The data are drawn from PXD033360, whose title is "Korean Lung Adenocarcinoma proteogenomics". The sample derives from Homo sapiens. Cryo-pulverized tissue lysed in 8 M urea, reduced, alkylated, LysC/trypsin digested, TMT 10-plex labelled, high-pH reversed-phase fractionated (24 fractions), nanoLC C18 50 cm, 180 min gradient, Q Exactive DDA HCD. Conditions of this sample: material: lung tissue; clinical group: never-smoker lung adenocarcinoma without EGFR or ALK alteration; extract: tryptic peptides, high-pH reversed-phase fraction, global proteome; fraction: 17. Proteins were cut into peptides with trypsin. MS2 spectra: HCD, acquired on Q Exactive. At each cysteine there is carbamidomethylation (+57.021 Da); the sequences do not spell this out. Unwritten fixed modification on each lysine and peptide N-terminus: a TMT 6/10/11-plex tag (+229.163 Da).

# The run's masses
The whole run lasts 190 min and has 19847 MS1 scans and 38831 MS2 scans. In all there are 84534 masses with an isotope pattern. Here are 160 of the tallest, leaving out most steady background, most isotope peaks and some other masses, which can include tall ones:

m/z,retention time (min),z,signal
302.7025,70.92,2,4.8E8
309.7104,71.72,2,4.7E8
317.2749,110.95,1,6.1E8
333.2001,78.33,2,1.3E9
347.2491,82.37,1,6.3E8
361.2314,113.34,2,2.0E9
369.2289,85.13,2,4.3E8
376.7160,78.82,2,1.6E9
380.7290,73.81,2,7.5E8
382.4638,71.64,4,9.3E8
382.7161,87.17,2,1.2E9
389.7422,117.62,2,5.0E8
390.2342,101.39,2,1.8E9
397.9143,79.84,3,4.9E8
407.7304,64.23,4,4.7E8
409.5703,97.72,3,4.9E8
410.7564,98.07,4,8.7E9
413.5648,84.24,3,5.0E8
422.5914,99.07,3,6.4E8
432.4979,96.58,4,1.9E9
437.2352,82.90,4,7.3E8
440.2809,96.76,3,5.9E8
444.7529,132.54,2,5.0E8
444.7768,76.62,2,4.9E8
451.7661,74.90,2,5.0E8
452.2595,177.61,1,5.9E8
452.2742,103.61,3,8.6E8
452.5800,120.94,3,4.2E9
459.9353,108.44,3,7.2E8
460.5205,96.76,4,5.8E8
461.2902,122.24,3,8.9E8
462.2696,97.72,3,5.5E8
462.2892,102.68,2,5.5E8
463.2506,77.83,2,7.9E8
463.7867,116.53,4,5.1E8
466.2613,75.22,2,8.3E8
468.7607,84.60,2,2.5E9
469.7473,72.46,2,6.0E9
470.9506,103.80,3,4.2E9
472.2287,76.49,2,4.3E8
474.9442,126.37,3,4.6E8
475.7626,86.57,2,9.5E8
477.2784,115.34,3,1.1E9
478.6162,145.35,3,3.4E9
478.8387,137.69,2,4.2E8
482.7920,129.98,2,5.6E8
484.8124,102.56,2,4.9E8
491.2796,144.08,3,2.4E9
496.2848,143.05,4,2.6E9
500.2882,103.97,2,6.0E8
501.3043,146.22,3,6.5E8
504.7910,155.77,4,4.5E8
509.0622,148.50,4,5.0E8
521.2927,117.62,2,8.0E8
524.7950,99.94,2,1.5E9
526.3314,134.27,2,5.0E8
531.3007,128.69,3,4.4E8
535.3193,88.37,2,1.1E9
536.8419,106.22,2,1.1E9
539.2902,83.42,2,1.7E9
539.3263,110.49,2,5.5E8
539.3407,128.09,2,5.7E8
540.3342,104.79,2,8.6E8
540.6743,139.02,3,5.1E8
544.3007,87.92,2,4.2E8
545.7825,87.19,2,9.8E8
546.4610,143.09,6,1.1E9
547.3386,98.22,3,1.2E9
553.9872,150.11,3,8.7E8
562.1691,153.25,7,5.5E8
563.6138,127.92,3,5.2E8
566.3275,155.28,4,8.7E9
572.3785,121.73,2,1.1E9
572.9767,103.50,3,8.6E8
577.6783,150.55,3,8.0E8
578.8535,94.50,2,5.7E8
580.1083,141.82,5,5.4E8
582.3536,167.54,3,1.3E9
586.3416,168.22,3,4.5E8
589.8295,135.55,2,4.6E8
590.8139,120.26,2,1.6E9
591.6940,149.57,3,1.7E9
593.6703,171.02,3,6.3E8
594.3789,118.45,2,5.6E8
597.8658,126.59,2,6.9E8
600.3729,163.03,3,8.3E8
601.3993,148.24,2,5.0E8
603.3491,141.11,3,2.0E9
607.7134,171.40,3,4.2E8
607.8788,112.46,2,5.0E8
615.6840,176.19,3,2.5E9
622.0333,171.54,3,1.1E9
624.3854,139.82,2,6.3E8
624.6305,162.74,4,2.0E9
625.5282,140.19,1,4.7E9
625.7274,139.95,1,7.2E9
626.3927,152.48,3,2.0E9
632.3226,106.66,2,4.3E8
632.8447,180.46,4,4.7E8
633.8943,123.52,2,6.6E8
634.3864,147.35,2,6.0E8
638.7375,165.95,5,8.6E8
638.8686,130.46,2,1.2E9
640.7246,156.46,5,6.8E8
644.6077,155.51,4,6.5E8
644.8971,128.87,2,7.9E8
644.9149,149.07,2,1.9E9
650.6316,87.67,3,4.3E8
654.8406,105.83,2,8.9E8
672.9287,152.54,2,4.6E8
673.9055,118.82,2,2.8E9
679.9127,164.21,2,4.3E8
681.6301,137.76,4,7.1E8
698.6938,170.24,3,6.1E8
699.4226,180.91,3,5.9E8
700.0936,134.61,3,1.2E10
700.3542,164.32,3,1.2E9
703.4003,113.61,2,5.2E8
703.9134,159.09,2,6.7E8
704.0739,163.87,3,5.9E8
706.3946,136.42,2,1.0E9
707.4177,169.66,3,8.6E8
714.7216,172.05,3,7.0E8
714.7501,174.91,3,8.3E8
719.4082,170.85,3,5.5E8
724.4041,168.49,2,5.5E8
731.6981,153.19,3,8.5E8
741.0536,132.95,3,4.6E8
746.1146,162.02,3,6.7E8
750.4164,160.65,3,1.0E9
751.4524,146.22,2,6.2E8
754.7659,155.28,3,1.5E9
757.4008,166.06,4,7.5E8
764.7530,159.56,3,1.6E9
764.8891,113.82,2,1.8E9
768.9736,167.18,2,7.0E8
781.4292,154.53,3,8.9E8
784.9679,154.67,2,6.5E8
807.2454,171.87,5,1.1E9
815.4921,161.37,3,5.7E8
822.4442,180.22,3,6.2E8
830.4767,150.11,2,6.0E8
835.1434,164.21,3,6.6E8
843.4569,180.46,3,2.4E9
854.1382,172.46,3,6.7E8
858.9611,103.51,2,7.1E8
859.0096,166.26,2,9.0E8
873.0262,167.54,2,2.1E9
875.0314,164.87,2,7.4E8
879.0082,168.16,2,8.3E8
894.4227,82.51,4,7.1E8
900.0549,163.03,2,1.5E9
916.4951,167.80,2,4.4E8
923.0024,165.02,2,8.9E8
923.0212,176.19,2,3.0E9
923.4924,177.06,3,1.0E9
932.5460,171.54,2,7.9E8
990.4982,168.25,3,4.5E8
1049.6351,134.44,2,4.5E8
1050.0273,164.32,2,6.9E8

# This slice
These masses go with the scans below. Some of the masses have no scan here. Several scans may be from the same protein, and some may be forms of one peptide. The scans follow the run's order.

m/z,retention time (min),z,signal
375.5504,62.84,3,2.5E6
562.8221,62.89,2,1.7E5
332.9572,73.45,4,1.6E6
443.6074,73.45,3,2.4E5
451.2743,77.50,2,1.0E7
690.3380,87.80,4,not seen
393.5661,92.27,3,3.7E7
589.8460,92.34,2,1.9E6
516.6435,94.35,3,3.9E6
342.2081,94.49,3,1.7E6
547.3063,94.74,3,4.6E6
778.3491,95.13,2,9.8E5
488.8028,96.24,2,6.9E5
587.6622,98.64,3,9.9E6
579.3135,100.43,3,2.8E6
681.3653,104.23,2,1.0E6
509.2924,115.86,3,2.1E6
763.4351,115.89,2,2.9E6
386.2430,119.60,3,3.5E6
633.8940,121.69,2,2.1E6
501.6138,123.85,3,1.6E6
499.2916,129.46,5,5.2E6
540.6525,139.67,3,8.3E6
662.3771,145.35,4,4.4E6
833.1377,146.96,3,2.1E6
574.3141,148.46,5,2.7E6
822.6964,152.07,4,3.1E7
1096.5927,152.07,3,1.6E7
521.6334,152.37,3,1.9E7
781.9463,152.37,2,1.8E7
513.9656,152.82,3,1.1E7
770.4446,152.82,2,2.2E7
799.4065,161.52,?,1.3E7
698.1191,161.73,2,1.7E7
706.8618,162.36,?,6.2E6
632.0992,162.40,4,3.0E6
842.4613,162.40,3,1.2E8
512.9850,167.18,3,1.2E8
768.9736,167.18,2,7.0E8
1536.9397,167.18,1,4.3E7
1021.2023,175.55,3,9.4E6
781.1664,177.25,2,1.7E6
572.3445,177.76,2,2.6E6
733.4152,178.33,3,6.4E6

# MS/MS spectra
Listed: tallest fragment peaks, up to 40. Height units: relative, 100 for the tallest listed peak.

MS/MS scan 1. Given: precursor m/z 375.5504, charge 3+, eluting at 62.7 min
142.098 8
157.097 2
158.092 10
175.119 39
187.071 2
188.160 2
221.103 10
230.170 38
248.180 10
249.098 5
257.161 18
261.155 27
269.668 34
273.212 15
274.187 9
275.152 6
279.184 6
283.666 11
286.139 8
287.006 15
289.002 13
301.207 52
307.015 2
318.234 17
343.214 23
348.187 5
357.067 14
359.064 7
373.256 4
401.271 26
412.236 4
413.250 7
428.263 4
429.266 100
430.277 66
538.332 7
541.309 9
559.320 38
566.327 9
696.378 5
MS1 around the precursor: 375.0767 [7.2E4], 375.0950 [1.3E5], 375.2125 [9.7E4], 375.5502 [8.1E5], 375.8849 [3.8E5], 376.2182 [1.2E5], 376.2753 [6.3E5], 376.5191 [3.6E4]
Peptide call: AQHEGVVR
Posterior probability: 0.99
Ion assignments: 429.266 b(2)+; 430.277 y(4)+; 301.207 b(1)+; 175.119 y(1)+; 230.170 tag ion; 559.320 y(5)+; 401.271 a(2)+; 257.161 y(2)-NH3+; 273.212 a(1)+; 283.666 b(3)++; 158.092 y(1)-NH3+; 541.309 y(5)-H2O+; 274.187 y(2)+; 566.327 b(3)+; 286.139 internal EGV; 538.332 a(3)+; 413.250 y(4)-NH3+; 275.152 b(3)-NH3++; 348.187 b(4)++; 696.378 y(6)+; 373.256 y(3)+; 412.236 b(2)-NH3+; 157.097 internal GV; 187.071 internal EG

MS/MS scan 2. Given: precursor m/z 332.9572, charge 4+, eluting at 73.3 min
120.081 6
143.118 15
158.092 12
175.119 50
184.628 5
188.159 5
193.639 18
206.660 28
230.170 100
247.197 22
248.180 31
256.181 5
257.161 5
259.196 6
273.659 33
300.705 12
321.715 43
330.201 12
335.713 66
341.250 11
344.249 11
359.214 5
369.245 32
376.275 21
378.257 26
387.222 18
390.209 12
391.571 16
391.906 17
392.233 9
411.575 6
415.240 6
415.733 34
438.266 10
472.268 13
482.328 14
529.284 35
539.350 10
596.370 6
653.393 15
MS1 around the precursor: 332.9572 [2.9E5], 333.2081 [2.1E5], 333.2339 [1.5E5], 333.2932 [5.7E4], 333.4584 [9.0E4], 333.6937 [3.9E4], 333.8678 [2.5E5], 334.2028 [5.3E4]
Peptide call: RLGGGLGGTRR
Posterior probability: 0.99
Ion assignments: 230.170 tag ion; 335.713 b(5)++; 175.119 y(1)+; 529.284 y(5)-NH3+; 415.733 y(9)++; 273.659 y(5)++; 193.639 b(1)++; 387.222 y(8)++; 653.393 b(5)-NH3+; 482.328 b(2)-NH3+; 330.201 y(6)++; 158.092 y(1)-NH3+; 539.350 b(3)-NH3+; 596.370 b(4)-NH3+; 415.240 y(3)-NH3+

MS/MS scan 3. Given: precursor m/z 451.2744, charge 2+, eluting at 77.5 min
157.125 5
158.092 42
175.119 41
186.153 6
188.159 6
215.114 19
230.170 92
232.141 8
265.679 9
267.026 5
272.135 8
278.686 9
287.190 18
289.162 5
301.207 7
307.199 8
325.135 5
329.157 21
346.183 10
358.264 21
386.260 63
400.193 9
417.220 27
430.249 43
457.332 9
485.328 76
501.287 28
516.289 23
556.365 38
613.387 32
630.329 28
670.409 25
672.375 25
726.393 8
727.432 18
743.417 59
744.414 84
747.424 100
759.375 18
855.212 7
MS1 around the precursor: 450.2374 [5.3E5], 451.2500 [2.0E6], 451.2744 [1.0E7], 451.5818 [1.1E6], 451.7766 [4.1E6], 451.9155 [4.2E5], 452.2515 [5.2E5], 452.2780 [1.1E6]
Peptide call: GVVAGGGR
Posterior probability: 0.99
Ion assignments: 230.170 tag ion; 485.328 b(3)+; 386.260 b(2)+; 158.092 y(1)-NH3+; 175.119 y(1)+; 556.365 b(4)+; 613.387 b(5)+; 417.220 y(5)+; 670.409 b(6)+; 516.289 y(6)+; 358.264 a(2)+; 329.157 y(4)-NH3+; 215.114 y(2)-NH3+; 727.432 b(7)+; 287.190 b(1)+; 346.183 y(4)+; 400.193 y(5)-NH3+; 457.332 a(3)+; 232.141 y(2)+; 272.135 y(3)-NH3+; 289.162 y(3)+

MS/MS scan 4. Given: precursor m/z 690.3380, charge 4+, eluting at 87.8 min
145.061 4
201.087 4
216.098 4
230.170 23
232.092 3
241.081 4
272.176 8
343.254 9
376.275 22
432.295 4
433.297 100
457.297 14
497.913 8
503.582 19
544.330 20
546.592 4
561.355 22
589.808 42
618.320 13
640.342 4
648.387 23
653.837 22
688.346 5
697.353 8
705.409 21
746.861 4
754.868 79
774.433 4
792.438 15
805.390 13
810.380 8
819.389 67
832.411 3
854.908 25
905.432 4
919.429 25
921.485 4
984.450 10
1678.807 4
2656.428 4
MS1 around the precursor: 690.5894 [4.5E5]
Peptide call: LNPHRESDGASDEAEESGSQGK
Posterior probability: 0.99
Ion assignments: 433.297 y(2)+; 754.868 b(12)++; 819.389 b(13)++; 589.808 b(8)++; 854.908 b(14)++; 919.429 b(15)++; 230.170 tag ion; 648.387 y(4)+; 653.837 b(10)++; 561.355 y(3)+; 376.275 y(1)+; 705.409 y(5)+; 544.330 y(3)-NH3+; 503.582 b(12)+++; 792.438 y(6)+; 457.297 b(2)+; 618.320 b(9)++; 343.254 b(1)+; 697.353 b(11)++; 810.380 b(13)-H2O++; 688.346 b(11)-H2O++; 921.485 y(7)+; 201.087 internal EA; 216.098 internal SQ; 546.592 b(13)+++; 774.433 y(6)-H2O+; 145.061 internal SG; 232.092 internal SGS

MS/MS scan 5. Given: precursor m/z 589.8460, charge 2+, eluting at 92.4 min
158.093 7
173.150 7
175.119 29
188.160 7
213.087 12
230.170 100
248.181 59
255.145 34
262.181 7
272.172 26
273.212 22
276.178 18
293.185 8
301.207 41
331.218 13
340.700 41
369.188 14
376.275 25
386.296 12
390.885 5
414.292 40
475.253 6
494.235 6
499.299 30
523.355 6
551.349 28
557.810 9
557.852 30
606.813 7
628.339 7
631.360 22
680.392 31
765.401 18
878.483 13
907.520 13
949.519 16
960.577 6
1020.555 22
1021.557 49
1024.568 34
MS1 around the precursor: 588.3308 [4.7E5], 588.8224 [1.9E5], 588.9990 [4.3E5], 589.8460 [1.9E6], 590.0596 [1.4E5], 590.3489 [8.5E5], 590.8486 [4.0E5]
Peptide call: ALHELNPR
Posterior probability: 0.99
Ion assignments: 230.170 tag ion; 301.207 b(1)+; 340.700 b(4)++; 414.292 b(2)+; 255.145 y(2)-NH3+; 680.392 b(4)+; 499.299 y(4)+; 175.119 y(1)+; 551.349 b(3)+; 272.172 y(2)+; 273.212 a(1)+; 765.401 y(6)+; 369.188 y(3)-NH3+; 878.483 y(7)+; 907.520 b(6)+; 386.296 a(2)+; 628.339 y(5)+; 158.093 y(1)-NH3+; 523.355 a(3)+; 494.235 internal HELN

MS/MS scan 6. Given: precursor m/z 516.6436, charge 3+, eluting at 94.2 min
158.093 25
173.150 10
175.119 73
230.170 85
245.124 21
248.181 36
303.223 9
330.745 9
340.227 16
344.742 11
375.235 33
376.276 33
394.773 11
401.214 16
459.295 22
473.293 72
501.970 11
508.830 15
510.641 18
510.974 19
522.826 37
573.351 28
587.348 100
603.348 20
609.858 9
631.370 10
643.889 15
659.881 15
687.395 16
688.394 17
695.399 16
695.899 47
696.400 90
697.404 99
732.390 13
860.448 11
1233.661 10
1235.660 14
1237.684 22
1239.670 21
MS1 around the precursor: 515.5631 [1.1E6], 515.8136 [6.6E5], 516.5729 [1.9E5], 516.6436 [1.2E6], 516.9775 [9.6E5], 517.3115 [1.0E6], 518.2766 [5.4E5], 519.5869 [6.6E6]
Peptide call: TKQEVEISR
Posterior probability: 0.99
Ion assignments: 587.348 b(6)++; 230.170 tag ion; 175.119 y(1)+; 473.293 b(4)++; 522.826 b(5)++; 375.235 y(3)+; 158.093 y(1)-NH3+; 245.124 y(2)-NH3+; 603.348 y(5)+; 510.974 precursor-H2O+++ isotope; 510.641 precursor-H2O+++; 643.889 b(7)++; 732.390 y(6)+; 860.448 y(7)+; 344.742 b(2)++; 303.223 a(1)+

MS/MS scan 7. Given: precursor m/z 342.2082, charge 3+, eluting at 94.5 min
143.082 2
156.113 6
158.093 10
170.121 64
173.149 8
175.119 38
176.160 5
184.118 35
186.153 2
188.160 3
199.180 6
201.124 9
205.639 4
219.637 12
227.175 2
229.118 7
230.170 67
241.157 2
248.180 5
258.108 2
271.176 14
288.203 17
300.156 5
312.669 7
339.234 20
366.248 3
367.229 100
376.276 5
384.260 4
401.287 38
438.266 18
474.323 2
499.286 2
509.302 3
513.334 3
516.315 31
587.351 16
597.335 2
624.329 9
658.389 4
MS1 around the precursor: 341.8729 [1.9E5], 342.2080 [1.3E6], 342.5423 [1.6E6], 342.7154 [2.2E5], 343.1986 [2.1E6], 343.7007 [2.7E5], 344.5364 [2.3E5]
Peptide call: HAADLLR
Posterior probability: 0.99
Ion assignments: 367.229 b(1)+; 230.170 tag ion; 175.119 y(1)+; 401.287 y(3)+; 184.118 b(1)++; 516.315 y(4)+; 339.234 a(1)+; 438.266 b(2)+; 288.203 y(2)+; 587.351 y(5)+; 271.176 y(2)-NH3+; 219.637 b(2)++; 158.093 y(1)-NH3+; 201.124 internal DL-CO; 624.329 b(4)+; 312.669 b(4)++; 229.118 internal DL; 199.180 internal LL-CO; 300.156 internal ADL; 384.260 y(3)-NH3+; 658.389 y(6)+; 509.302 b(3)+; 143.082 internal AA; 227.175 internal LL; 499.286 y(4)-NH3+; 258.108 internal AAD

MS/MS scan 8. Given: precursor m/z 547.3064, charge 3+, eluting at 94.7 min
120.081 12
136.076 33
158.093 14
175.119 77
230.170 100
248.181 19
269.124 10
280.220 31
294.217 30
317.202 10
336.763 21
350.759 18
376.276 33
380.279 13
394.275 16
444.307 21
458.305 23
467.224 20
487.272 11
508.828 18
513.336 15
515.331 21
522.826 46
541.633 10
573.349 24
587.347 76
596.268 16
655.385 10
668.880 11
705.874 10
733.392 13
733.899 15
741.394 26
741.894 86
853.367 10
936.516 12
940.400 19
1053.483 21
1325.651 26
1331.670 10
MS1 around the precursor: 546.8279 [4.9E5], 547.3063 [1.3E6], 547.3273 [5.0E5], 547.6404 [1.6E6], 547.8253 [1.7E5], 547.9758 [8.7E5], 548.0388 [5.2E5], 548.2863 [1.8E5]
Peptide call: KLSQEEYER
Posterior probability: 0.99
Ion assignments: 230.170 tag ion; 175.119 y(1)+; 587.347 b(6)++; 522.826 b(5)++; 136.076 imm(Y); 294.217 b(1)++; 458.305 b(4)++; 1053.483 y(8)+; 467.224 y(3)+; 940.400 y(7)+; 350.759 b(2)++; 596.268 y(4)+; 394.275 b(3)++; 158.093 y(1)-NH3+; 668.880 b(7)++; 541.633 precursor-NH3+++; 853.367 y(6)+

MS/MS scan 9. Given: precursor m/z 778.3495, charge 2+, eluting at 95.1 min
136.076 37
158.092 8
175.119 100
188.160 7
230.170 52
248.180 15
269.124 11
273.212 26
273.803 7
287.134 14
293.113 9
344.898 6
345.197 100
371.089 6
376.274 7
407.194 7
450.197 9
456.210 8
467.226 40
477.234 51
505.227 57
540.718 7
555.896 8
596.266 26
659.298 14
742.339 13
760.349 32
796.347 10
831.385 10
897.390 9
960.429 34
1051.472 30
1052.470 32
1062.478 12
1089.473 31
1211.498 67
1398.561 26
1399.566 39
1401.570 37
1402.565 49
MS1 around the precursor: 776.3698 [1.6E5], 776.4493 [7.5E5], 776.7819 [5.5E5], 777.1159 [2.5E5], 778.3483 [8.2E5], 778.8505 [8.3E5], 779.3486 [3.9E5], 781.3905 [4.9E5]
Peptide call: DCPGTAEEYER
Posterior probability: 0.99
Ion assignments: 175.119 y(1)+; 345.197 b(1)+; 1211.498 y(10)+; 505.227 b(2)+; 230.170 tag ion; 477.234 a(2)+; 467.226 y(3)+; 136.076 imm(Y); 960.429 b(7)+; 760.349 b(5)+; 1052.470 y(9)+ isotope; 1089.473 b(8)+; 1051.472 y(9)+; 596.266 y(4)+; 659.298 b(4)+; 287.134 y(2)-NH3+; 742.339 b(5)-H2O+; 831.385 b(6)+; 796.347 y(6)+; 450.197 y(3)-NH3+; 293.113 internal EY; 897.390 y(7)+; 158.092 y(1)-NH3+; 456.210 internal PGTAE

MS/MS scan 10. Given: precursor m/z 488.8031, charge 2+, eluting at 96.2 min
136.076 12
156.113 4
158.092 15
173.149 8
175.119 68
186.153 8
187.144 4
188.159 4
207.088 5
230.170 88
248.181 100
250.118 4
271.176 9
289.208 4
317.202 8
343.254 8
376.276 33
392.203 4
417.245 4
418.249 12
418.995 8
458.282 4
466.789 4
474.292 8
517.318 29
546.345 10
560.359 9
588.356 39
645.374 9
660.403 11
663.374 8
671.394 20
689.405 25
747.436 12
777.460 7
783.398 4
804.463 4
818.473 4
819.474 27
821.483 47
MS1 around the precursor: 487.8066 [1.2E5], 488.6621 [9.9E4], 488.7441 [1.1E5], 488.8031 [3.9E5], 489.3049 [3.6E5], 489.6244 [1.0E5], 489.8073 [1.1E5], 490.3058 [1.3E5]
Peptide call: STVATIR
Posterior probability: 0.95
Ion assignments: 230.170 tag ion; 175.119 y(1)+; 588.356 b(4)+; 517.318 b(3)+; 689.405 b(5)+; 671.394 b(5)-H2O+; 158.092 y(1)-NH3+; 418.249 b(2)+; 660.403 y(6)+; 560.359 a(4)+; 271.176 y(2)-NH3+; 317.202 b(1)+; 289.208 a(1)+

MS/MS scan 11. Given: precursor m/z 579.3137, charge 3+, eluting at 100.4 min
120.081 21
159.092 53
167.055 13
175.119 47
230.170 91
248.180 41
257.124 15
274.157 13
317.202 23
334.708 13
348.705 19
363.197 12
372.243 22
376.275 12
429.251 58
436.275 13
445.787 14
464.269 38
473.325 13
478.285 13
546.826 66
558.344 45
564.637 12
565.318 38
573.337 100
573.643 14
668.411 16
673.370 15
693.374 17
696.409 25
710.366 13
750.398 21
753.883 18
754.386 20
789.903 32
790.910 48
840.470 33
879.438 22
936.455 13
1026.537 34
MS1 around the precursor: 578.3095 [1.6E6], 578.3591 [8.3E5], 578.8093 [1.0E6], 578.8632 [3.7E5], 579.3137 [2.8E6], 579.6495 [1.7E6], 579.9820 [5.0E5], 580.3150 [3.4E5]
Peptide call: SFTQGEGARPLSTR
Posterior probability: 0.99
Ion assignments: 573.337 y(5)+; 230.170 tag ion; 429.251 y(8)++; 175.119 y(1)+; 464.269 b(2)+; 565.318 b(3)+; 1026.537 y(10)-NH3+; 840.470 y(8)-NH3+; 317.202 b(1)+; 879.438 b(6)+; 750.398 b(5)+; 120.081 imm(F); 693.374 b(4)+; 573.643 precursor-NH3+++; 710.366 y(13)++; 936.455 b(7)+; 436.275 a(2)+; 363.197 y(3)+

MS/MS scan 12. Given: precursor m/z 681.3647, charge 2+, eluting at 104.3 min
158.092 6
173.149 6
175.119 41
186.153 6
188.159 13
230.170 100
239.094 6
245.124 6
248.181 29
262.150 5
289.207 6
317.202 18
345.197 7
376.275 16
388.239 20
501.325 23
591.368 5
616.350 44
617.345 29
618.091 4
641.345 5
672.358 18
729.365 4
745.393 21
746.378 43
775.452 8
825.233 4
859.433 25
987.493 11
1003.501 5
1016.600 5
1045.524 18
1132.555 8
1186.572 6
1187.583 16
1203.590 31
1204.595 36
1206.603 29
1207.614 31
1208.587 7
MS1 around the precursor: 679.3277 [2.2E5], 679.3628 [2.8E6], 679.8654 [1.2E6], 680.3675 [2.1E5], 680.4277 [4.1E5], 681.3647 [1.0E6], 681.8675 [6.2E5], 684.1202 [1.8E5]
Peptide call: SAIDENQLSR
Posterior probability: 0.99
Ion assignments: 230.170 tag ion; 616.350 b(4)+; 746.378 y(6)+; 175.119 y(1)+; 859.433 b(6)+; 501.325 b(3)+; 745.393 b(5)+; 388.239 b(2)+; 672.358 precursor-H2O++; 1045.524 y(9)+; 317.202 b(1)+; 987.493 b(7)+; 289.207 a(1)+; 245.124 y(2)-NH3+; 158.092 y(1)-NH3+; 262.150 y(2)+

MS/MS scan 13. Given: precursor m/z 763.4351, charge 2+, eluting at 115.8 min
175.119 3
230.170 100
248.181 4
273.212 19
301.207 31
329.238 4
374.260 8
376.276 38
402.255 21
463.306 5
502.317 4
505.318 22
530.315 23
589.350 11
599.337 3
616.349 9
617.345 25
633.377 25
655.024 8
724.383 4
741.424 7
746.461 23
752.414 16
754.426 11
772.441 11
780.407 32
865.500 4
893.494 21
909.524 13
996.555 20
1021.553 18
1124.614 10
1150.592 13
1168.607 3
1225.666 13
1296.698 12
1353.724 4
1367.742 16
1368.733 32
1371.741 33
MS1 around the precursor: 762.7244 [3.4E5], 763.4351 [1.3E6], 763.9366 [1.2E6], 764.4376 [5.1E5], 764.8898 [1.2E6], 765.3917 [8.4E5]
Peptide call: ATQSYLQEK
Posterior probability: 0.99
Ion assignments: 230.170 tag ion; 376.276 y(1)+; 780.407 b(5)+; 301.207 b(1)+; 633.377 y(3)+; 617.345 b(4)+; 530.315 b(3)+; 746.461 y(4)+; 505.318 y(2)+; 893.494 b(6)+; 402.255 b(2)+; 996.555 y(6)+; 273.212 a(1)+; 1021.553 b(7)+; 752.414 a(5)+; 1225.666 y(8)+; 909.524 y(5)+; 1150.592 b(8)+; 589.350 a(4)+; 754.426 precursor-H2O++; 1124.614 y(7)+; 616.349 y(3)-NH3+; 374.260 a(2)+; 502.317 a(3)+; 865.500 a(6)+; 599.337 b(4)-H2O+

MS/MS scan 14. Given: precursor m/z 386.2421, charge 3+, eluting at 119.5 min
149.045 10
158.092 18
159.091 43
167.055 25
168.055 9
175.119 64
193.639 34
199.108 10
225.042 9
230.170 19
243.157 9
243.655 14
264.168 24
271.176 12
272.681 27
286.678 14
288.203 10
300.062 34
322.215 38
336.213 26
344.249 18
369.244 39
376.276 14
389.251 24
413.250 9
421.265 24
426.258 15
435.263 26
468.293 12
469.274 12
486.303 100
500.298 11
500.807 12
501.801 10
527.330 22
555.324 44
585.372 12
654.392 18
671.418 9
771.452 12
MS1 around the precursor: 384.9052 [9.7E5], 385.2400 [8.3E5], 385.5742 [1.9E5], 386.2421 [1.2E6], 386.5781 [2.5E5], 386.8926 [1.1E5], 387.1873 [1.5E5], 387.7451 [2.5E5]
Peptide call: RWVPTLR
Posterior probability: 0.99
Ion assignments: 486.303 y(4)+; 175.119 y(1)+; 555.324 b(2)-NH3+; 159.091 imm(W); 193.639 b(1)++; 435.263 b(5)++; 336.213 b(3)++; 389.251 y(3)+; 230.170 tag ion; 654.392 b(3)-NH3+; 158.092 y(1)-NH3+; 426.258 b(5)-H2O++; 286.678 b(2)++; 243.655 y(4)++; 468.293 y(4)-H2O+; 469.274 y(4)-NH3+; 771.452 y(6)+; 585.372 y(5)+; 271.176 y(2)-NH3+; 288.203 y(2)+; 199.108 internal PT; 671.418 b(3)+

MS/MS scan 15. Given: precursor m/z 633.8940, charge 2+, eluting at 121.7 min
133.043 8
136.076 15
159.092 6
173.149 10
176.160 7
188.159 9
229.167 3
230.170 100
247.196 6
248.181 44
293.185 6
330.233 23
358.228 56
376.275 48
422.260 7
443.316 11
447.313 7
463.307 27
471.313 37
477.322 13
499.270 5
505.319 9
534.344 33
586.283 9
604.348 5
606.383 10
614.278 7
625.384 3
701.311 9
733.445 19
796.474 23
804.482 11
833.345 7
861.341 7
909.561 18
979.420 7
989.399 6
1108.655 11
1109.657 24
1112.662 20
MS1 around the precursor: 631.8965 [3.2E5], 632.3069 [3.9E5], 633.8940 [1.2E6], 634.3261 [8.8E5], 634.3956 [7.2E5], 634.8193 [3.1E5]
Peptide call: QLYVASK
Posterior probability: 0.95
Ion assignments: 230.170 tag ion; 358.228 b(1)+; 376.275 y(1)+; 471.313 b(2)+; 534.344 y(3)+; 463.307 y(2)+; 330.233 a(1)+; 796.474 y(5)+; 733.445 b(4)+; 909.561 y(6)+; 136.076 imm(Y); 443.316 a(2)+; 804.482 b(5)+; 606.383 a(3)+; 625.384 precursor-NH3++

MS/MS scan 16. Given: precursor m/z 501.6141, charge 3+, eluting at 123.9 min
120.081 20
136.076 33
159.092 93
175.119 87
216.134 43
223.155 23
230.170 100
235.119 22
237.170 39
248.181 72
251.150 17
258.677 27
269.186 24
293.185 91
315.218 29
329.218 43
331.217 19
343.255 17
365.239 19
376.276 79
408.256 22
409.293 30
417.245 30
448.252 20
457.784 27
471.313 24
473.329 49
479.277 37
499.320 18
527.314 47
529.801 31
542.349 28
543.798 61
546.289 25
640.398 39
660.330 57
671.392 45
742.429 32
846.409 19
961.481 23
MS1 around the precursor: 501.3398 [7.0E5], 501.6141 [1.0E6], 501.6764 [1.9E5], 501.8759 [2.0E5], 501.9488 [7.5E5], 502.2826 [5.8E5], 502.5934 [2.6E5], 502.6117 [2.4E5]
Peptide call: RGTLWNEIER
Posterior probability: 0.99
Ion assignments: 230.170 tag ion; 159.092 imm(W); 175.119 y(1)+; 543.798 b(7)++; 660.330 y(5)+; 527.314 b(3)-NH3+; 329.218 b(4)++; 640.398 b(4)-NH3+; 479.277 b(6)++; 417.245 y(3)+; 546.289 y(4)+; 846.409 y(6)+

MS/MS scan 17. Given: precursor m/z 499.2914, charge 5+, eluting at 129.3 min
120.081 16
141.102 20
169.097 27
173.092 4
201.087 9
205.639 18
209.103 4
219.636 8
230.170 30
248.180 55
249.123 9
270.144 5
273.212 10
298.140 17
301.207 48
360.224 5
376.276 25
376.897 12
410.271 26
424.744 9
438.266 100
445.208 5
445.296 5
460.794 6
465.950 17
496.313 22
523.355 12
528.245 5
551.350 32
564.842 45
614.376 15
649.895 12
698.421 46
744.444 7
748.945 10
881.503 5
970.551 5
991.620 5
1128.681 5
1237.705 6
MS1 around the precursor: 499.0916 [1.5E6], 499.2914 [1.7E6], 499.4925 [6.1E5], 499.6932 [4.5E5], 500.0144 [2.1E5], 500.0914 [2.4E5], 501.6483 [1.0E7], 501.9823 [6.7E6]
Peptide call: none found

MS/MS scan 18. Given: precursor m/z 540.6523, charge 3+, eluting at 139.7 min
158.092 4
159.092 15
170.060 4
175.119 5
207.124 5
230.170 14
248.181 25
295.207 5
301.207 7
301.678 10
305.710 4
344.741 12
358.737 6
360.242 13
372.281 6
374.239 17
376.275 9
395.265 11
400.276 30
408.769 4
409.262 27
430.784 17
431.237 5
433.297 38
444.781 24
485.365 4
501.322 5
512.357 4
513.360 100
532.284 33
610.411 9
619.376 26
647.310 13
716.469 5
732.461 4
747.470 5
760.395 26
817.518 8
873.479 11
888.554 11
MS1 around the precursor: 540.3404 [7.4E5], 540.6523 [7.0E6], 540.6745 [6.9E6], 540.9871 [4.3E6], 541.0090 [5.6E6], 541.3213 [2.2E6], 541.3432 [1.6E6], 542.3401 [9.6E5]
Peptide call: AVLPHILDTGAAGR
Posterior probability: 0.99
Ion assignments: 513.360 b(3)+; 532.284 y(6)+; 400.276 b(2)+; 760.395 y(8)+; 374.239 b(5)++; 430.784 b(6)++; 230.170 tag ion; 647.310 y(7)+; 873.479 y(9)+; 610.411 b(4)+; 301.207 b(1)+; 372.281 a(2)+; 175.119 y(1)+; 747.470 b(5)+; 431.237 y(5)+; 158.092 y(1)-NH3+; 485.365 a(3)+

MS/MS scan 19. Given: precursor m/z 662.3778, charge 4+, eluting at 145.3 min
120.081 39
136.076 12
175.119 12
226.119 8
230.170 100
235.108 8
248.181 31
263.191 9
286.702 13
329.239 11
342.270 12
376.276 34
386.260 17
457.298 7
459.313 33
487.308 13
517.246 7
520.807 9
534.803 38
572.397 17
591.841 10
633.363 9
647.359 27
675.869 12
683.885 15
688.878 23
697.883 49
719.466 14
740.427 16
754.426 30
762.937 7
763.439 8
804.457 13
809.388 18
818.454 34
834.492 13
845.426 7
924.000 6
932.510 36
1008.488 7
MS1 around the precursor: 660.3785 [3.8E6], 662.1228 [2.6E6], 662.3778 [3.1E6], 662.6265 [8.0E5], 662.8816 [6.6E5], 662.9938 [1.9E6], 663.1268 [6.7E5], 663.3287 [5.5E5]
Peptide call: VQTERPQPQTLQLDFLM[Oxidation]K
Posterior probability: 0.90
Ion assignments: 230.170 tag ion; 697.883 b(10)++; 120.081 imm(F); 534.803 b(7)++; 932.510 b(14)++; 818.454 b(12)++; 376.276 y(1)+; 459.313 y(2)-CH4SO+; 754.426 b(11)++; 647.359 b(9)++; 688.878 b(10)-H2O++; 572.397 y(3)-CH4SO+; 719.466 y(4)-CH4SO+; 834.492 y(5)-CH4SO+; 329.239 b(1)+; 226.119 internal PQ; 457.298 b(2)+; 924.000 b(14)-NH3++

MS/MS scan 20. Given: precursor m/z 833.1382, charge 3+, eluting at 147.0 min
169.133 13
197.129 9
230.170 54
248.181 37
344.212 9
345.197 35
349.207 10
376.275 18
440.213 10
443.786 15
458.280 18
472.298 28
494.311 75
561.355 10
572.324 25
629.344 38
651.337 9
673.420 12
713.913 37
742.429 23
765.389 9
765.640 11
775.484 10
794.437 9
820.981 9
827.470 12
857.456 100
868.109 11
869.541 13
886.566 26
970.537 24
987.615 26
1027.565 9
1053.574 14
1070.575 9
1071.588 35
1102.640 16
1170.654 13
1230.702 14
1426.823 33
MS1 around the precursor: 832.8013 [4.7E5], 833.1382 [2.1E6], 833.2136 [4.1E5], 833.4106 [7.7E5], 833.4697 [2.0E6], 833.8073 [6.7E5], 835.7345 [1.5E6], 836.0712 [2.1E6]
Peptide call: DLNGIDLTPVQDTPVASRK
Posterior probability: 0.99
Ion assignments: 857.456 b(6)+; 494.311 y(7)++; 230.170 tag ion; 629.344 b(4)+; 713.913 y(11)++; 1071.588 b(8)+; 345.197 b(1)+; 1426.823 y(11)+; 987.615 y(7)+; 886.566 y(6)+; 572.324 b(3)+; 970.537 b(7)+; 742.429 b(5)+; 376.275 y(1)+; 458.280 b(2)+; 1102.640 y(8)+; 443.786 y(6)++; 1053.574 b(8)-H2O+; 1230.702 y(9)+; 169.133 internal PV-CO; 869.541 y(6)-NH3+; 673.420 y(4)-NH3+; 827.470 precursor-NH3+++; 440.213 internal PVQD; 197.129 internal PV; 820.981 y(13)++

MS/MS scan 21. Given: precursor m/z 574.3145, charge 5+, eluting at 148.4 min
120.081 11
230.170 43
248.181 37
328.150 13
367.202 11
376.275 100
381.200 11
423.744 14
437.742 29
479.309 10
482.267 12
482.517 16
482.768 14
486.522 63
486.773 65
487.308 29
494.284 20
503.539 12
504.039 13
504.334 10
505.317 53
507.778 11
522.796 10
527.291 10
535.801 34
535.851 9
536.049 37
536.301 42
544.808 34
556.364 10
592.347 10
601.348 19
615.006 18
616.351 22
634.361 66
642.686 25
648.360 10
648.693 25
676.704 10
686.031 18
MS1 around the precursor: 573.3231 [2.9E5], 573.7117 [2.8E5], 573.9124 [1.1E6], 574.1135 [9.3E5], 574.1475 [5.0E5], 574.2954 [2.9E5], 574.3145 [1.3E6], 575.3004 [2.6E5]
Peptide call: RCNTLITLIERENM[Oxidation]ELEEK at M+2
Posterior probability: 0.90
Ion assignments: 376.275 y(1)+; 634.361 y(3)+; 505.317 y(2)+; 230.170 tag ion; 536.301 b(7)-H2O++ isotope; 544.808 b(7)++; 535.801 b(7)-H2O++; 437.742 b(5)++; 487.308 y(2)-H2O+; 616.351 y(3)-H2O+; 494.284 b(6)++; 601.348 b(8)++; 615.006 b(13)+++; 381.200 b(4)++; 592.347 b(8)-H2O++

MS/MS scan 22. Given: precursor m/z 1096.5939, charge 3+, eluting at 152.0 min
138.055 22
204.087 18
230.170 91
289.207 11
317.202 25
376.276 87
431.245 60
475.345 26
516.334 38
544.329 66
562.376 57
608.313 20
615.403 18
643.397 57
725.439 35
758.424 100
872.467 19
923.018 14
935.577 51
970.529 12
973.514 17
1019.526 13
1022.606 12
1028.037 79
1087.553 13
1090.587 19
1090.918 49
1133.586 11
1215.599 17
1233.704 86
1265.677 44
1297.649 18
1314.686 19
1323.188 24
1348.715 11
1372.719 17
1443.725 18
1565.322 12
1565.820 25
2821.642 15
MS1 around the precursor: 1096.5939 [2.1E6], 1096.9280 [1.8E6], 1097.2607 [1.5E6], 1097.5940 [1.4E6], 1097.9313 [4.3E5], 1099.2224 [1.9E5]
Peptide call: SNLVDNTNQVEVLQRDPNSPLYSVK
Posterior probability: 0.99
Ion assignments: 758.424 b(5)+; 230.170 tag ion; 376.276 y(1)+; 1233.704 y(9)+; 1028.037 b(16)++; 544.329 b(3)+; 431.245 b(2)+; 562.376 y(3)+; 643.397 b(4)+; 935.577 y(6)+; 1090.918 precursor-NH3+++; 1265.677 y(20)++; 516.334 a(3)+; 725.439 y(4)+; 475.345 y(2)+; 317.202 b(1)+; 1323.188 y(21)++; 872.467 b(6)+; 1314.686 b(10)+; 1090.587 precursor-H2O+++; 1297.649 b(10)-NH3+; 1443.725 b(11)+; 615.403 a(4)+; 1372.719 y(22)++; 973.514 b(7)+; 923.018 y(14)++; 1019.526 b(16)-NH3++; 1087.553 b(8)+; 1022.606 y(7)+; 970.529 b(15)++; 289.207 a(1)+; 1133.586 b(18)++

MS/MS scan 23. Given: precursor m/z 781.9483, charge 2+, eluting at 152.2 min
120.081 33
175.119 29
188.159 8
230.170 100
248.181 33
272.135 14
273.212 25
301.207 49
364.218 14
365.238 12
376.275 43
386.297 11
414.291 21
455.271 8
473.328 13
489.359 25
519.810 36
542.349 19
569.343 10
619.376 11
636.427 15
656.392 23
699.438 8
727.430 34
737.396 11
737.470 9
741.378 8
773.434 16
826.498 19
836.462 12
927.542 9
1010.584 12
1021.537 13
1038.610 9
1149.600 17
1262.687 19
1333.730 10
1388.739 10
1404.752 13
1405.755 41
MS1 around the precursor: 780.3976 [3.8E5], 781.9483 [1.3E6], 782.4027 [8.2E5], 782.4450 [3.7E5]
Peptide call: ALQNAVTTFVNR
Posterior probability: 0.99
Ion assignments: 230.170 tag ion; 301.207 b(1)+; 727.430 b(5)+; 120.081 imm(F); 175.119 y(1)+; 273.212 a(1)+; 656.392 b(4)+; 414.291 b(2)+; 1262.687 y(11)+; 542.349 b(3)+; 826.498 b(6)+; 1149.600 y(10)+; 773.434 precursor-NH3++; 272.135 y(2)-NH3+; 1021.537 y(9)+; 1010.584 b(8)-H2O+; 836.462 y(7)+; 737.396 y(6)+; 386.297 a(2)+; 927.542 b(7)+; 699.438 a(5)+

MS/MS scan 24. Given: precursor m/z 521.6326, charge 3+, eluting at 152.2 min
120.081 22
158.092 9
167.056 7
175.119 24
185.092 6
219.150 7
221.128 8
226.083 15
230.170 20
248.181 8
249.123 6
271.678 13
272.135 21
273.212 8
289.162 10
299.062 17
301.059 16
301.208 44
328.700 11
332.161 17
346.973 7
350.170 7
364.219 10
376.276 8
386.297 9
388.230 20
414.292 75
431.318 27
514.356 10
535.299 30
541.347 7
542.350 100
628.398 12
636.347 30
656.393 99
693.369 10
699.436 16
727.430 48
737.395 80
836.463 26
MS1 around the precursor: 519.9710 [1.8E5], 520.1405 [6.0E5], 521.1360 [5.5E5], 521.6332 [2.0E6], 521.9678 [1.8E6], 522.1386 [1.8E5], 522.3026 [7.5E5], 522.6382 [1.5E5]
Same neutral mass as scan 23, in a different charge state and at about the same time. The peaks in common include that scan's b(1)+, b(2)+, b(3)+, b(4)+, b(5)+, y(1)+, y(6)+ and y(7)+.
Peptide call: ALQNAVTTFVNR
Posterior probability: 0.99
Ion assignments: 542.350 b(3)+; 656.393 b(4)+; 737.395 y(6)+; 414.292 b(2)+; 727.430 b(5)+; 301.208 b(1)+; 636.347 y(5)+; 535.299 y(4)+; 836.463 y(7)+; 175.119 y(1)+; 120.081 imm(F); 272.135 y(2)-NH3+; 388.230 y(3)+; 230.170 tag ion; 332.161 internal TTF-H2O; 699.436 a(5)+; 628.398 a(4)+; 514.356 a(3)+; 289.162 y(2)+; 386.297 a(2)+; 158.092 y(1)-NH3+; 273.212 a(1)+; 221.128 internal TF-CO; 350.170 internal TTF; 249.123 internal TF

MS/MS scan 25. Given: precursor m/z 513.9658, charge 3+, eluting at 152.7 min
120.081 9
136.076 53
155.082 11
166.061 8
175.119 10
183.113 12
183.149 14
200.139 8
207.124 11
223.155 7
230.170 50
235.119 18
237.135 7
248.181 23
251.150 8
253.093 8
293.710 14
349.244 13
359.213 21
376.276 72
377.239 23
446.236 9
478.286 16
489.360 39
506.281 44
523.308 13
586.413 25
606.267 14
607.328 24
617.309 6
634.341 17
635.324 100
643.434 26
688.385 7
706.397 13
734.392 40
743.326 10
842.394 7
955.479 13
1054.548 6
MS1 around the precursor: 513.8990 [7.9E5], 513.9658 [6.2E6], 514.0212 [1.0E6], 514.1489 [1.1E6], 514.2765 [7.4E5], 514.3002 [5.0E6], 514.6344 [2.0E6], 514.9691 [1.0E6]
Peptide call: EFEVYGPIK
Posterior probability: 0.99
Ion assignments: 635.324 b(3)+; 376.276 y(1)+; 136.076 imm(Y); 230.170 tag ion; 506.281 b(2)+; 734.392 b(4)+; 489.360 y(2)+; 643.434 y(4)+; 586.413 y(3)+; 607.328 a(3)+; 359.213 b(1)+; 478.286 a(2)+; 293.710 y(3)++; 706.397 a(4)+; 155.082 internal GP; 120.081 imm(F); 617.309 b(3)-H2O+

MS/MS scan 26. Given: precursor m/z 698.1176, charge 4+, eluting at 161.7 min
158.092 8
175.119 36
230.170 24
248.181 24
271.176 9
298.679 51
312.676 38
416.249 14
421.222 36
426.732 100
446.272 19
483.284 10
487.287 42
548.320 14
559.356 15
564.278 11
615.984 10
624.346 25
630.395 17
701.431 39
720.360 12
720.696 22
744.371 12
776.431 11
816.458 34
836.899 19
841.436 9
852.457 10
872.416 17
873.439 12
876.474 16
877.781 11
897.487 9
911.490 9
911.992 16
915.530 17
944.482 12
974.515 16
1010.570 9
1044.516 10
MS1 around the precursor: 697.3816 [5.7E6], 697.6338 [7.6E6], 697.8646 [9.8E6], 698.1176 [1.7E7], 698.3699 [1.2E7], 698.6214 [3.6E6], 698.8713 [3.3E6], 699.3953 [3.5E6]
Peptide call: NRPEDYQGGRTGEAIVDAALSALR at M+1
Posterior probability: 0.90
Ion assignments: 701.431 y(7)+; 175.119 y(1)+; 421.222 b(5)++; 816.458 y(8)+; 230.170 tag ion; 720.696 b(18)+++ isotope; 836.899 b(13)-NH3++; 446.272 y(4)+; 872.416 b(14)-NH3++; 915.530 y(9)+; 630.395 y(6)+; 974.515 y(19)++; 559.356 y(5)+; 720.360 b(18)+++; 1044.516 b(17)++; 483.284 b(2)-NH3+; 271.176 y(2)-NH3+; 841.436 b(5)+; 158.092 y(1)-NH3+

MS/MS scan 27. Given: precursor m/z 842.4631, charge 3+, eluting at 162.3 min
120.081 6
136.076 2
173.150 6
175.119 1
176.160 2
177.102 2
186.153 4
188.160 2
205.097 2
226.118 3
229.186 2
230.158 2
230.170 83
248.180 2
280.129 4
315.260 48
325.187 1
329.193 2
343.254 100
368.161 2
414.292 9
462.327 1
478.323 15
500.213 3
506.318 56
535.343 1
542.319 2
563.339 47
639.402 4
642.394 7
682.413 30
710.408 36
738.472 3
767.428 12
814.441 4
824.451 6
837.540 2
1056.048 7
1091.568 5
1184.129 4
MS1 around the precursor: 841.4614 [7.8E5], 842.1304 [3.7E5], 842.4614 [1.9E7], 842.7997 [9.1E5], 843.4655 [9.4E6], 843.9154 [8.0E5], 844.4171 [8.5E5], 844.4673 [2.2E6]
Peptide call: IAPGAVVCVESEIRGDVTIGPR at M+1
Posterior probability: 0.90
Ion assignments: 343.254 b(1)+; 230.170 tag ion; 315.260 a(1)+; 414.292 b(2)+; 1056.048 y(20)++; 642.394 y(6)+; 1091.568 y(21)++; 639.402 b(5)+; 814.441 y(8)+; 738.472 b(6)+; 226.118 internal APG; 837.540 b(7)+; 542.319 y(10)++; 329.193 y(3)+; 325.187 internal PGAV; 175.119 y(1)+

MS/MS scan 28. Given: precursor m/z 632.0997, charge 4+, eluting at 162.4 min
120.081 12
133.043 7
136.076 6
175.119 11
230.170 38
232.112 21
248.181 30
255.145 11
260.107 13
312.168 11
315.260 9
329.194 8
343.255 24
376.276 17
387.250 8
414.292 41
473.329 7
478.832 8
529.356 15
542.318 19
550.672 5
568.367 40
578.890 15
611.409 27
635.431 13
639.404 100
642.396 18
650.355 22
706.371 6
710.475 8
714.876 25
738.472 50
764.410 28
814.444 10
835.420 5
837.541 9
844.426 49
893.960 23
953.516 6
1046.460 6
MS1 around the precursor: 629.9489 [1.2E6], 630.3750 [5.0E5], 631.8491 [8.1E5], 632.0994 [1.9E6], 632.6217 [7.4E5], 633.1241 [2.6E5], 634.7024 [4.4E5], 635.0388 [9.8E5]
Peptide call: IAPGAVVCVESEIRGDVTIGPR at M+1
Posterior probability: 0.99
Ion assignments: 639.404 b(5)+; 738.472 b(6)+; 844.426 y(15)++; 414.292 b(2)+; 568.367 b(4)+; 230.170 tag ion; 764.410 y(14)++; 611.409 a(5)+; 714.876 y(13)++; 343.255 b(1)+; 893.960 y(16)++; 650.355 y(12)++; 232.112 internal VC-CO; 542.318 y(10)++; 642.396 y(6)+; 260.107 internal VC; 255.145 y(2)-NH3+; 312.168 y(3)-NH3+; 175.119 y(1)+; 814.444 y(8)+; 315.260 a(1)+; 837.541 b(7)+; 710.475 a(6)+; 329.194 y(3)+; 133.043 imm(C(cam)); 953.516 y(9)-NH3+; 835.420 y(15)-H2O++

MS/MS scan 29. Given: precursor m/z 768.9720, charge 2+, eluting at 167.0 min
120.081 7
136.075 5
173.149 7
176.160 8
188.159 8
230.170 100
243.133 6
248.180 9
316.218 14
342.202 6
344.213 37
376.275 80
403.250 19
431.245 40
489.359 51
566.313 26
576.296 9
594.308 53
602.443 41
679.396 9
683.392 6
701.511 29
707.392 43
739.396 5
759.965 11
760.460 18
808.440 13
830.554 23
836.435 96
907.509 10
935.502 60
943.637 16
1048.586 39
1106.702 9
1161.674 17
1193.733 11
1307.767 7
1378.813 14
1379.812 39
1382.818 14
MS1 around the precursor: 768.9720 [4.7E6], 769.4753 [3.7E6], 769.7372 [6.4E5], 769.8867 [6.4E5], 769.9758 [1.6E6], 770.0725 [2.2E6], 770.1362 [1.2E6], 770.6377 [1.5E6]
Peptide call: NSYLEVLLK
Posterior probability: 0.99
Ion assignments: 230.170 tag ion; 836.435 b(5)+; 376.275 y(1)+; 935.502 b(6)+; 594.308 b(3)+; 489.359 y(2)+; 707.392 b(4)+; 602.443 y(3)+; 431.245 b(2)+; 1048.586 b(7)+; 344.213 b(1)+; 701.511 y(4)+; 566.313 a(3)+; 830.554 y(5)+; 403.250 a(2)+; 760.460 precursor-NH3++; 1161.674 b(8)+; 943.637 y(6)+; 316.218 a(1)+; 808.440 a(5)+; 1193.733 y(8)+; 759.965 precursor-H2O++; 907.509 a(6)+; 1106.702 y(7)+; 679.396 a(4)+; 576.296 b(3)-H2O+; 342.202 internal LEV; 243.133 internal LE; 136.075 imm(Y)

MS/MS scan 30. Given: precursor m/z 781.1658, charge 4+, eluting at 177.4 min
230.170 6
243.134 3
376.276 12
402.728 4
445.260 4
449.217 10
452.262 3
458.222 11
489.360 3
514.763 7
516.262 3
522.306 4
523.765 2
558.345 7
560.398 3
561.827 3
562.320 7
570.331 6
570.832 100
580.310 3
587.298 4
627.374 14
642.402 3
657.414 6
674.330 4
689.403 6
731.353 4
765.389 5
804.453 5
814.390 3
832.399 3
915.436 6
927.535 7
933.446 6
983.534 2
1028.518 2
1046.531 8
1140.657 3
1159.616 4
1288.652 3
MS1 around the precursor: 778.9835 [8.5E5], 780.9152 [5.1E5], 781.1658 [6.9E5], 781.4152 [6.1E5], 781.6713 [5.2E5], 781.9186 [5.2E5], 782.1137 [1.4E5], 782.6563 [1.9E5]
Peptide call: SQIVM[Oxidation]LEASAENILQQDFCHAIK at M+2
Posterior probability: 0.85
Ion assignments: 376.276 y(1)+; 558.345 b(3)+; 657.414 b(4)+; 230.170 tag ion; 804.453 b(5)+; 445.260 b(2)+; 489.360 y(2)+; 560.398 y(3)+

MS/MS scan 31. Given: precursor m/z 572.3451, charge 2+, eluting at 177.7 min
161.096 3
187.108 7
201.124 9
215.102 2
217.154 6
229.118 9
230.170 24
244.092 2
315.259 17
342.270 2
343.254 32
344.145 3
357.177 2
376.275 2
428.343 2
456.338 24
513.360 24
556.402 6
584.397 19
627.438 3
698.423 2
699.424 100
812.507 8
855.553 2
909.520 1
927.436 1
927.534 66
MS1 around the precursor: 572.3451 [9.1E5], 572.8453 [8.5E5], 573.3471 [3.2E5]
Peptide call: ILGADLDVV
Posterior probability: 0.99
Ion assignments: 699.424 b(5)+; 927.534 b(7)+; 343.254 b(1)+; 456.338 b(2)+; 513.360 b(3)+; 230.170 tag ion; 584.397 b(4)+; 315.259 a(1)+; 229.118 internal DL; 201.124 internal DL-CO; 812.507 b(6)+; 187.108 internal DV-CO; 217.154 y(2)+; 556.402 a(4)+; 344.145 internal DLD; 357.177 internal LGAD; 428.343 a(2)+; 215.102 internal DV; 244.092 internal GAD; 909.520 b(7)-H2O+

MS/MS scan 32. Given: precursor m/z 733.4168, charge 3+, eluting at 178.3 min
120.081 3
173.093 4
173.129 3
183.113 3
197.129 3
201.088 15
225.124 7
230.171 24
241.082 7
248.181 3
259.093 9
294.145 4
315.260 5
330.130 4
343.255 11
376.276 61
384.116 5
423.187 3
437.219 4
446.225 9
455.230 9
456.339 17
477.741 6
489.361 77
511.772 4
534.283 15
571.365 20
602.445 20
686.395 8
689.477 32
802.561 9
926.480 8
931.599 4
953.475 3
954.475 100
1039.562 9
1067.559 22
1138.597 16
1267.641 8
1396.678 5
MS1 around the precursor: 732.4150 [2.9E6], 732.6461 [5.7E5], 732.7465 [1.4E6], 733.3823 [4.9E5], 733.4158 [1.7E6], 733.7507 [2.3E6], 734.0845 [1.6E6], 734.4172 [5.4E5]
Peptide call: LLDDN[Ammonia-loss]GNIAEELSILK
Posterior probability: 0.35
Not ruled out: LLDDNGN[Ammonia-loss]IAEELSILK (0.35)
The site of the modification is ambiguous.
Ion assignments under the best match: 954.475 b(7)+; 489.361 y(2)+; 376.276 y(1)+; 689.477 y(4)+; 230.171 tag ion; 1067.559 b(8)+; 602.445 y(3)+; 571.365 b(3)+; 456.339 b(2)+; 1138.597 b(9)+; 201.088 internal AE; 343.255 b(1)+; 259.093 internal EE; 1039.562 a(8)+; 802.561 y(5)+; 926.480 a(7)+; 1267.641 b(10)+; 686.395 b(4)+; 241.082 internal EE-H2O; 384.116 internal DN[Ammonia-loss]GN; 315.260 a(1)+; 1396.678 b(11)+; 330.130 internal AEE; 173.093 internal AE-CO; 931.599 y(6)+

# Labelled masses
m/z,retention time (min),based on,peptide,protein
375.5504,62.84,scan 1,AQHEGVVR,NCOR1
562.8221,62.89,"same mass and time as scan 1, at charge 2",AQHEGVVR,NCOR1
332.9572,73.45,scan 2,RLGGGLGGTRR,SNRNP70
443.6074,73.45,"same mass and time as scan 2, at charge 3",RLGGGLGGTRR,SNRNP70
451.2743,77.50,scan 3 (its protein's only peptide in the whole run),GVVAGGGR,RPL8 (rests on one peptide)
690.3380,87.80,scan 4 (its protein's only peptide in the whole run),LNPHRESDGASDEAEESGSQGK,PPM1B (rests on one peptide)
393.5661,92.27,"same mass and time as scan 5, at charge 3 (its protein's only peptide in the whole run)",ALHELNPR,QNG1 (rests on one peptide)
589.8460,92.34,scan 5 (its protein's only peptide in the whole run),ALHELNPR,QNG1 (rests on one peptide)
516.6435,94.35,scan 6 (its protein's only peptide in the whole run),TKQEVEISR,USP10 (rests on one peptide)
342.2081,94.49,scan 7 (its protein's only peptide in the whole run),HAADLLR,OXNAD1 (rests on one peptide)
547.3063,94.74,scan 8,KLSQEEYER,MIA3
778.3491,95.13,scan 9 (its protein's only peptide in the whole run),DCPGTAEEYER,CYFIP2 (rests on one peptide)
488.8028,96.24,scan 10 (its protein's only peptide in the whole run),STVATIR,SMYD4 (or a close relative) (rests on one peptide)
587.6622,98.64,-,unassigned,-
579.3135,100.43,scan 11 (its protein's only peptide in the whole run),SFTQGEGARPLSTR,MATN2 (rests on one peptide)
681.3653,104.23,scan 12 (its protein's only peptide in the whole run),SAIDENQLSR,INO80 (rests on one peptide)
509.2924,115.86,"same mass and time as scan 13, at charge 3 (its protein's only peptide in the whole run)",ATQSYLQEK,YLPM1 (rests on one peptide)
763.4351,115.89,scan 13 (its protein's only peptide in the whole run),ATQSYLQEK,YLPM1 (rests on one peptide)
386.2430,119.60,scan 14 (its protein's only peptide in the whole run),RWVPTLR,SMARCA5 (rests on one peptide)
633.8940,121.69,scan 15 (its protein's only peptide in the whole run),QLYVASK,DOCK2 (rests on one peptide)
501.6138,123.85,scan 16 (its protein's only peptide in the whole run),RGTLWNEIER,STK16 (rests on one peptide)
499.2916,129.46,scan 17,unassigned,-
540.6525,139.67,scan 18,AVLPHILDTGAAGR,PDIA6
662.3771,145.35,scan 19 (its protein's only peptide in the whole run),VQTERPQPQTLQLDFLM[Oxidation]K,DCTN6 (rests on one peptide)
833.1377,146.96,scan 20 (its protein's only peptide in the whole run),DLNGIDLTPVQDTPVASRK,AIDA (rests on one peptide)
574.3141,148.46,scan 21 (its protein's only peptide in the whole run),RCNTLITLIERENM[Oxidation]ELEEK at M+2,SMARCA5 (rests on one peptide)
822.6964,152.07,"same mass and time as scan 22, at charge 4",SNLVDNTNQVEVLQRDPNSPLYSVK,DDX19A (or a close relative)
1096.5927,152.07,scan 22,SNLVDNTNQVEVLQRDPNSPLYSVK,DDX19A (or a close relative)
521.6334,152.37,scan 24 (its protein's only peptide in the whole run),ALQNAVTTFVNR,HGS (rests on one peptide)
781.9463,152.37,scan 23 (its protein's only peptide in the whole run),ALQNAVTTFVNR,HGS (rests on one peptide)
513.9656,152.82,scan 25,EFEVYGPIK,SNRNP70
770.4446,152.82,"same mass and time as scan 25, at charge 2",EFEVYGPIK,SNRNP70
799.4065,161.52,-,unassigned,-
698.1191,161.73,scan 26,NRPEDYQGGRTGEAIVDAALSALR at M+1,PDIA6
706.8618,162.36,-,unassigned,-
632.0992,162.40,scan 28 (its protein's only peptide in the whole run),IAPGAVVCVESEIRGDVTIGPR at M+1,DCTN6 (rests on one peptide)
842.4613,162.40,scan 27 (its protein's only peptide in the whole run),IAPGAVVCVESEIRGDVTIGPR at M+1,DCTN6 (rests on one peptide)
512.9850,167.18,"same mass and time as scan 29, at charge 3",NSYLEVLLK,PDIA6
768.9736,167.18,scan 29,NSYLEVLLK,PDIA6
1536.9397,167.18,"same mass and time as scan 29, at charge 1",NSYLEVLLK,PDIA6
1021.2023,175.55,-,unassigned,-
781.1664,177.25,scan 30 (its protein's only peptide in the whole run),SQIVM[Oxidation]LEASAENILQQDFCHAIK at M+2,PNPT1 (rests on one peptide)
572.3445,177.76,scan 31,ILGADLDVV,POR
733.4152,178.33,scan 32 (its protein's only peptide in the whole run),LLDDN[Ammonia-loss]GNIAEELSILK (only a guess),"SELENOF, if the peptide is right (rests on one peptide)"

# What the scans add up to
- Scans 2 and 25: 2 peptides of U1 small nuclear ribonucleoprotein 70 kDa (SNRNP70, P08621). These scans cover residues 122-130 and 191-201 of its 437 residues.
- Scans 14 and 21: 2 peptides of SWI/SNF-related matrix-associated actin-dependent regulator of chromatin subfamily A member 5 (SMARCA5, O60264). These scans cover residues 250-256 and 1000-1018 of its 1052 residues.
- Scans 18, 26 and 29: 3 peptides of Protein disulfide-isomerase A6 (PDIA6, Q15084). These scans cover residues 109-132 and 300-322 of its 440 residues.
- Scans 19, 27 and 28: 2 peptides of Dynactin subunit 6 (DCTN6, O00399). These scans cover residues 11-32 and 152-169 of its 190 residues.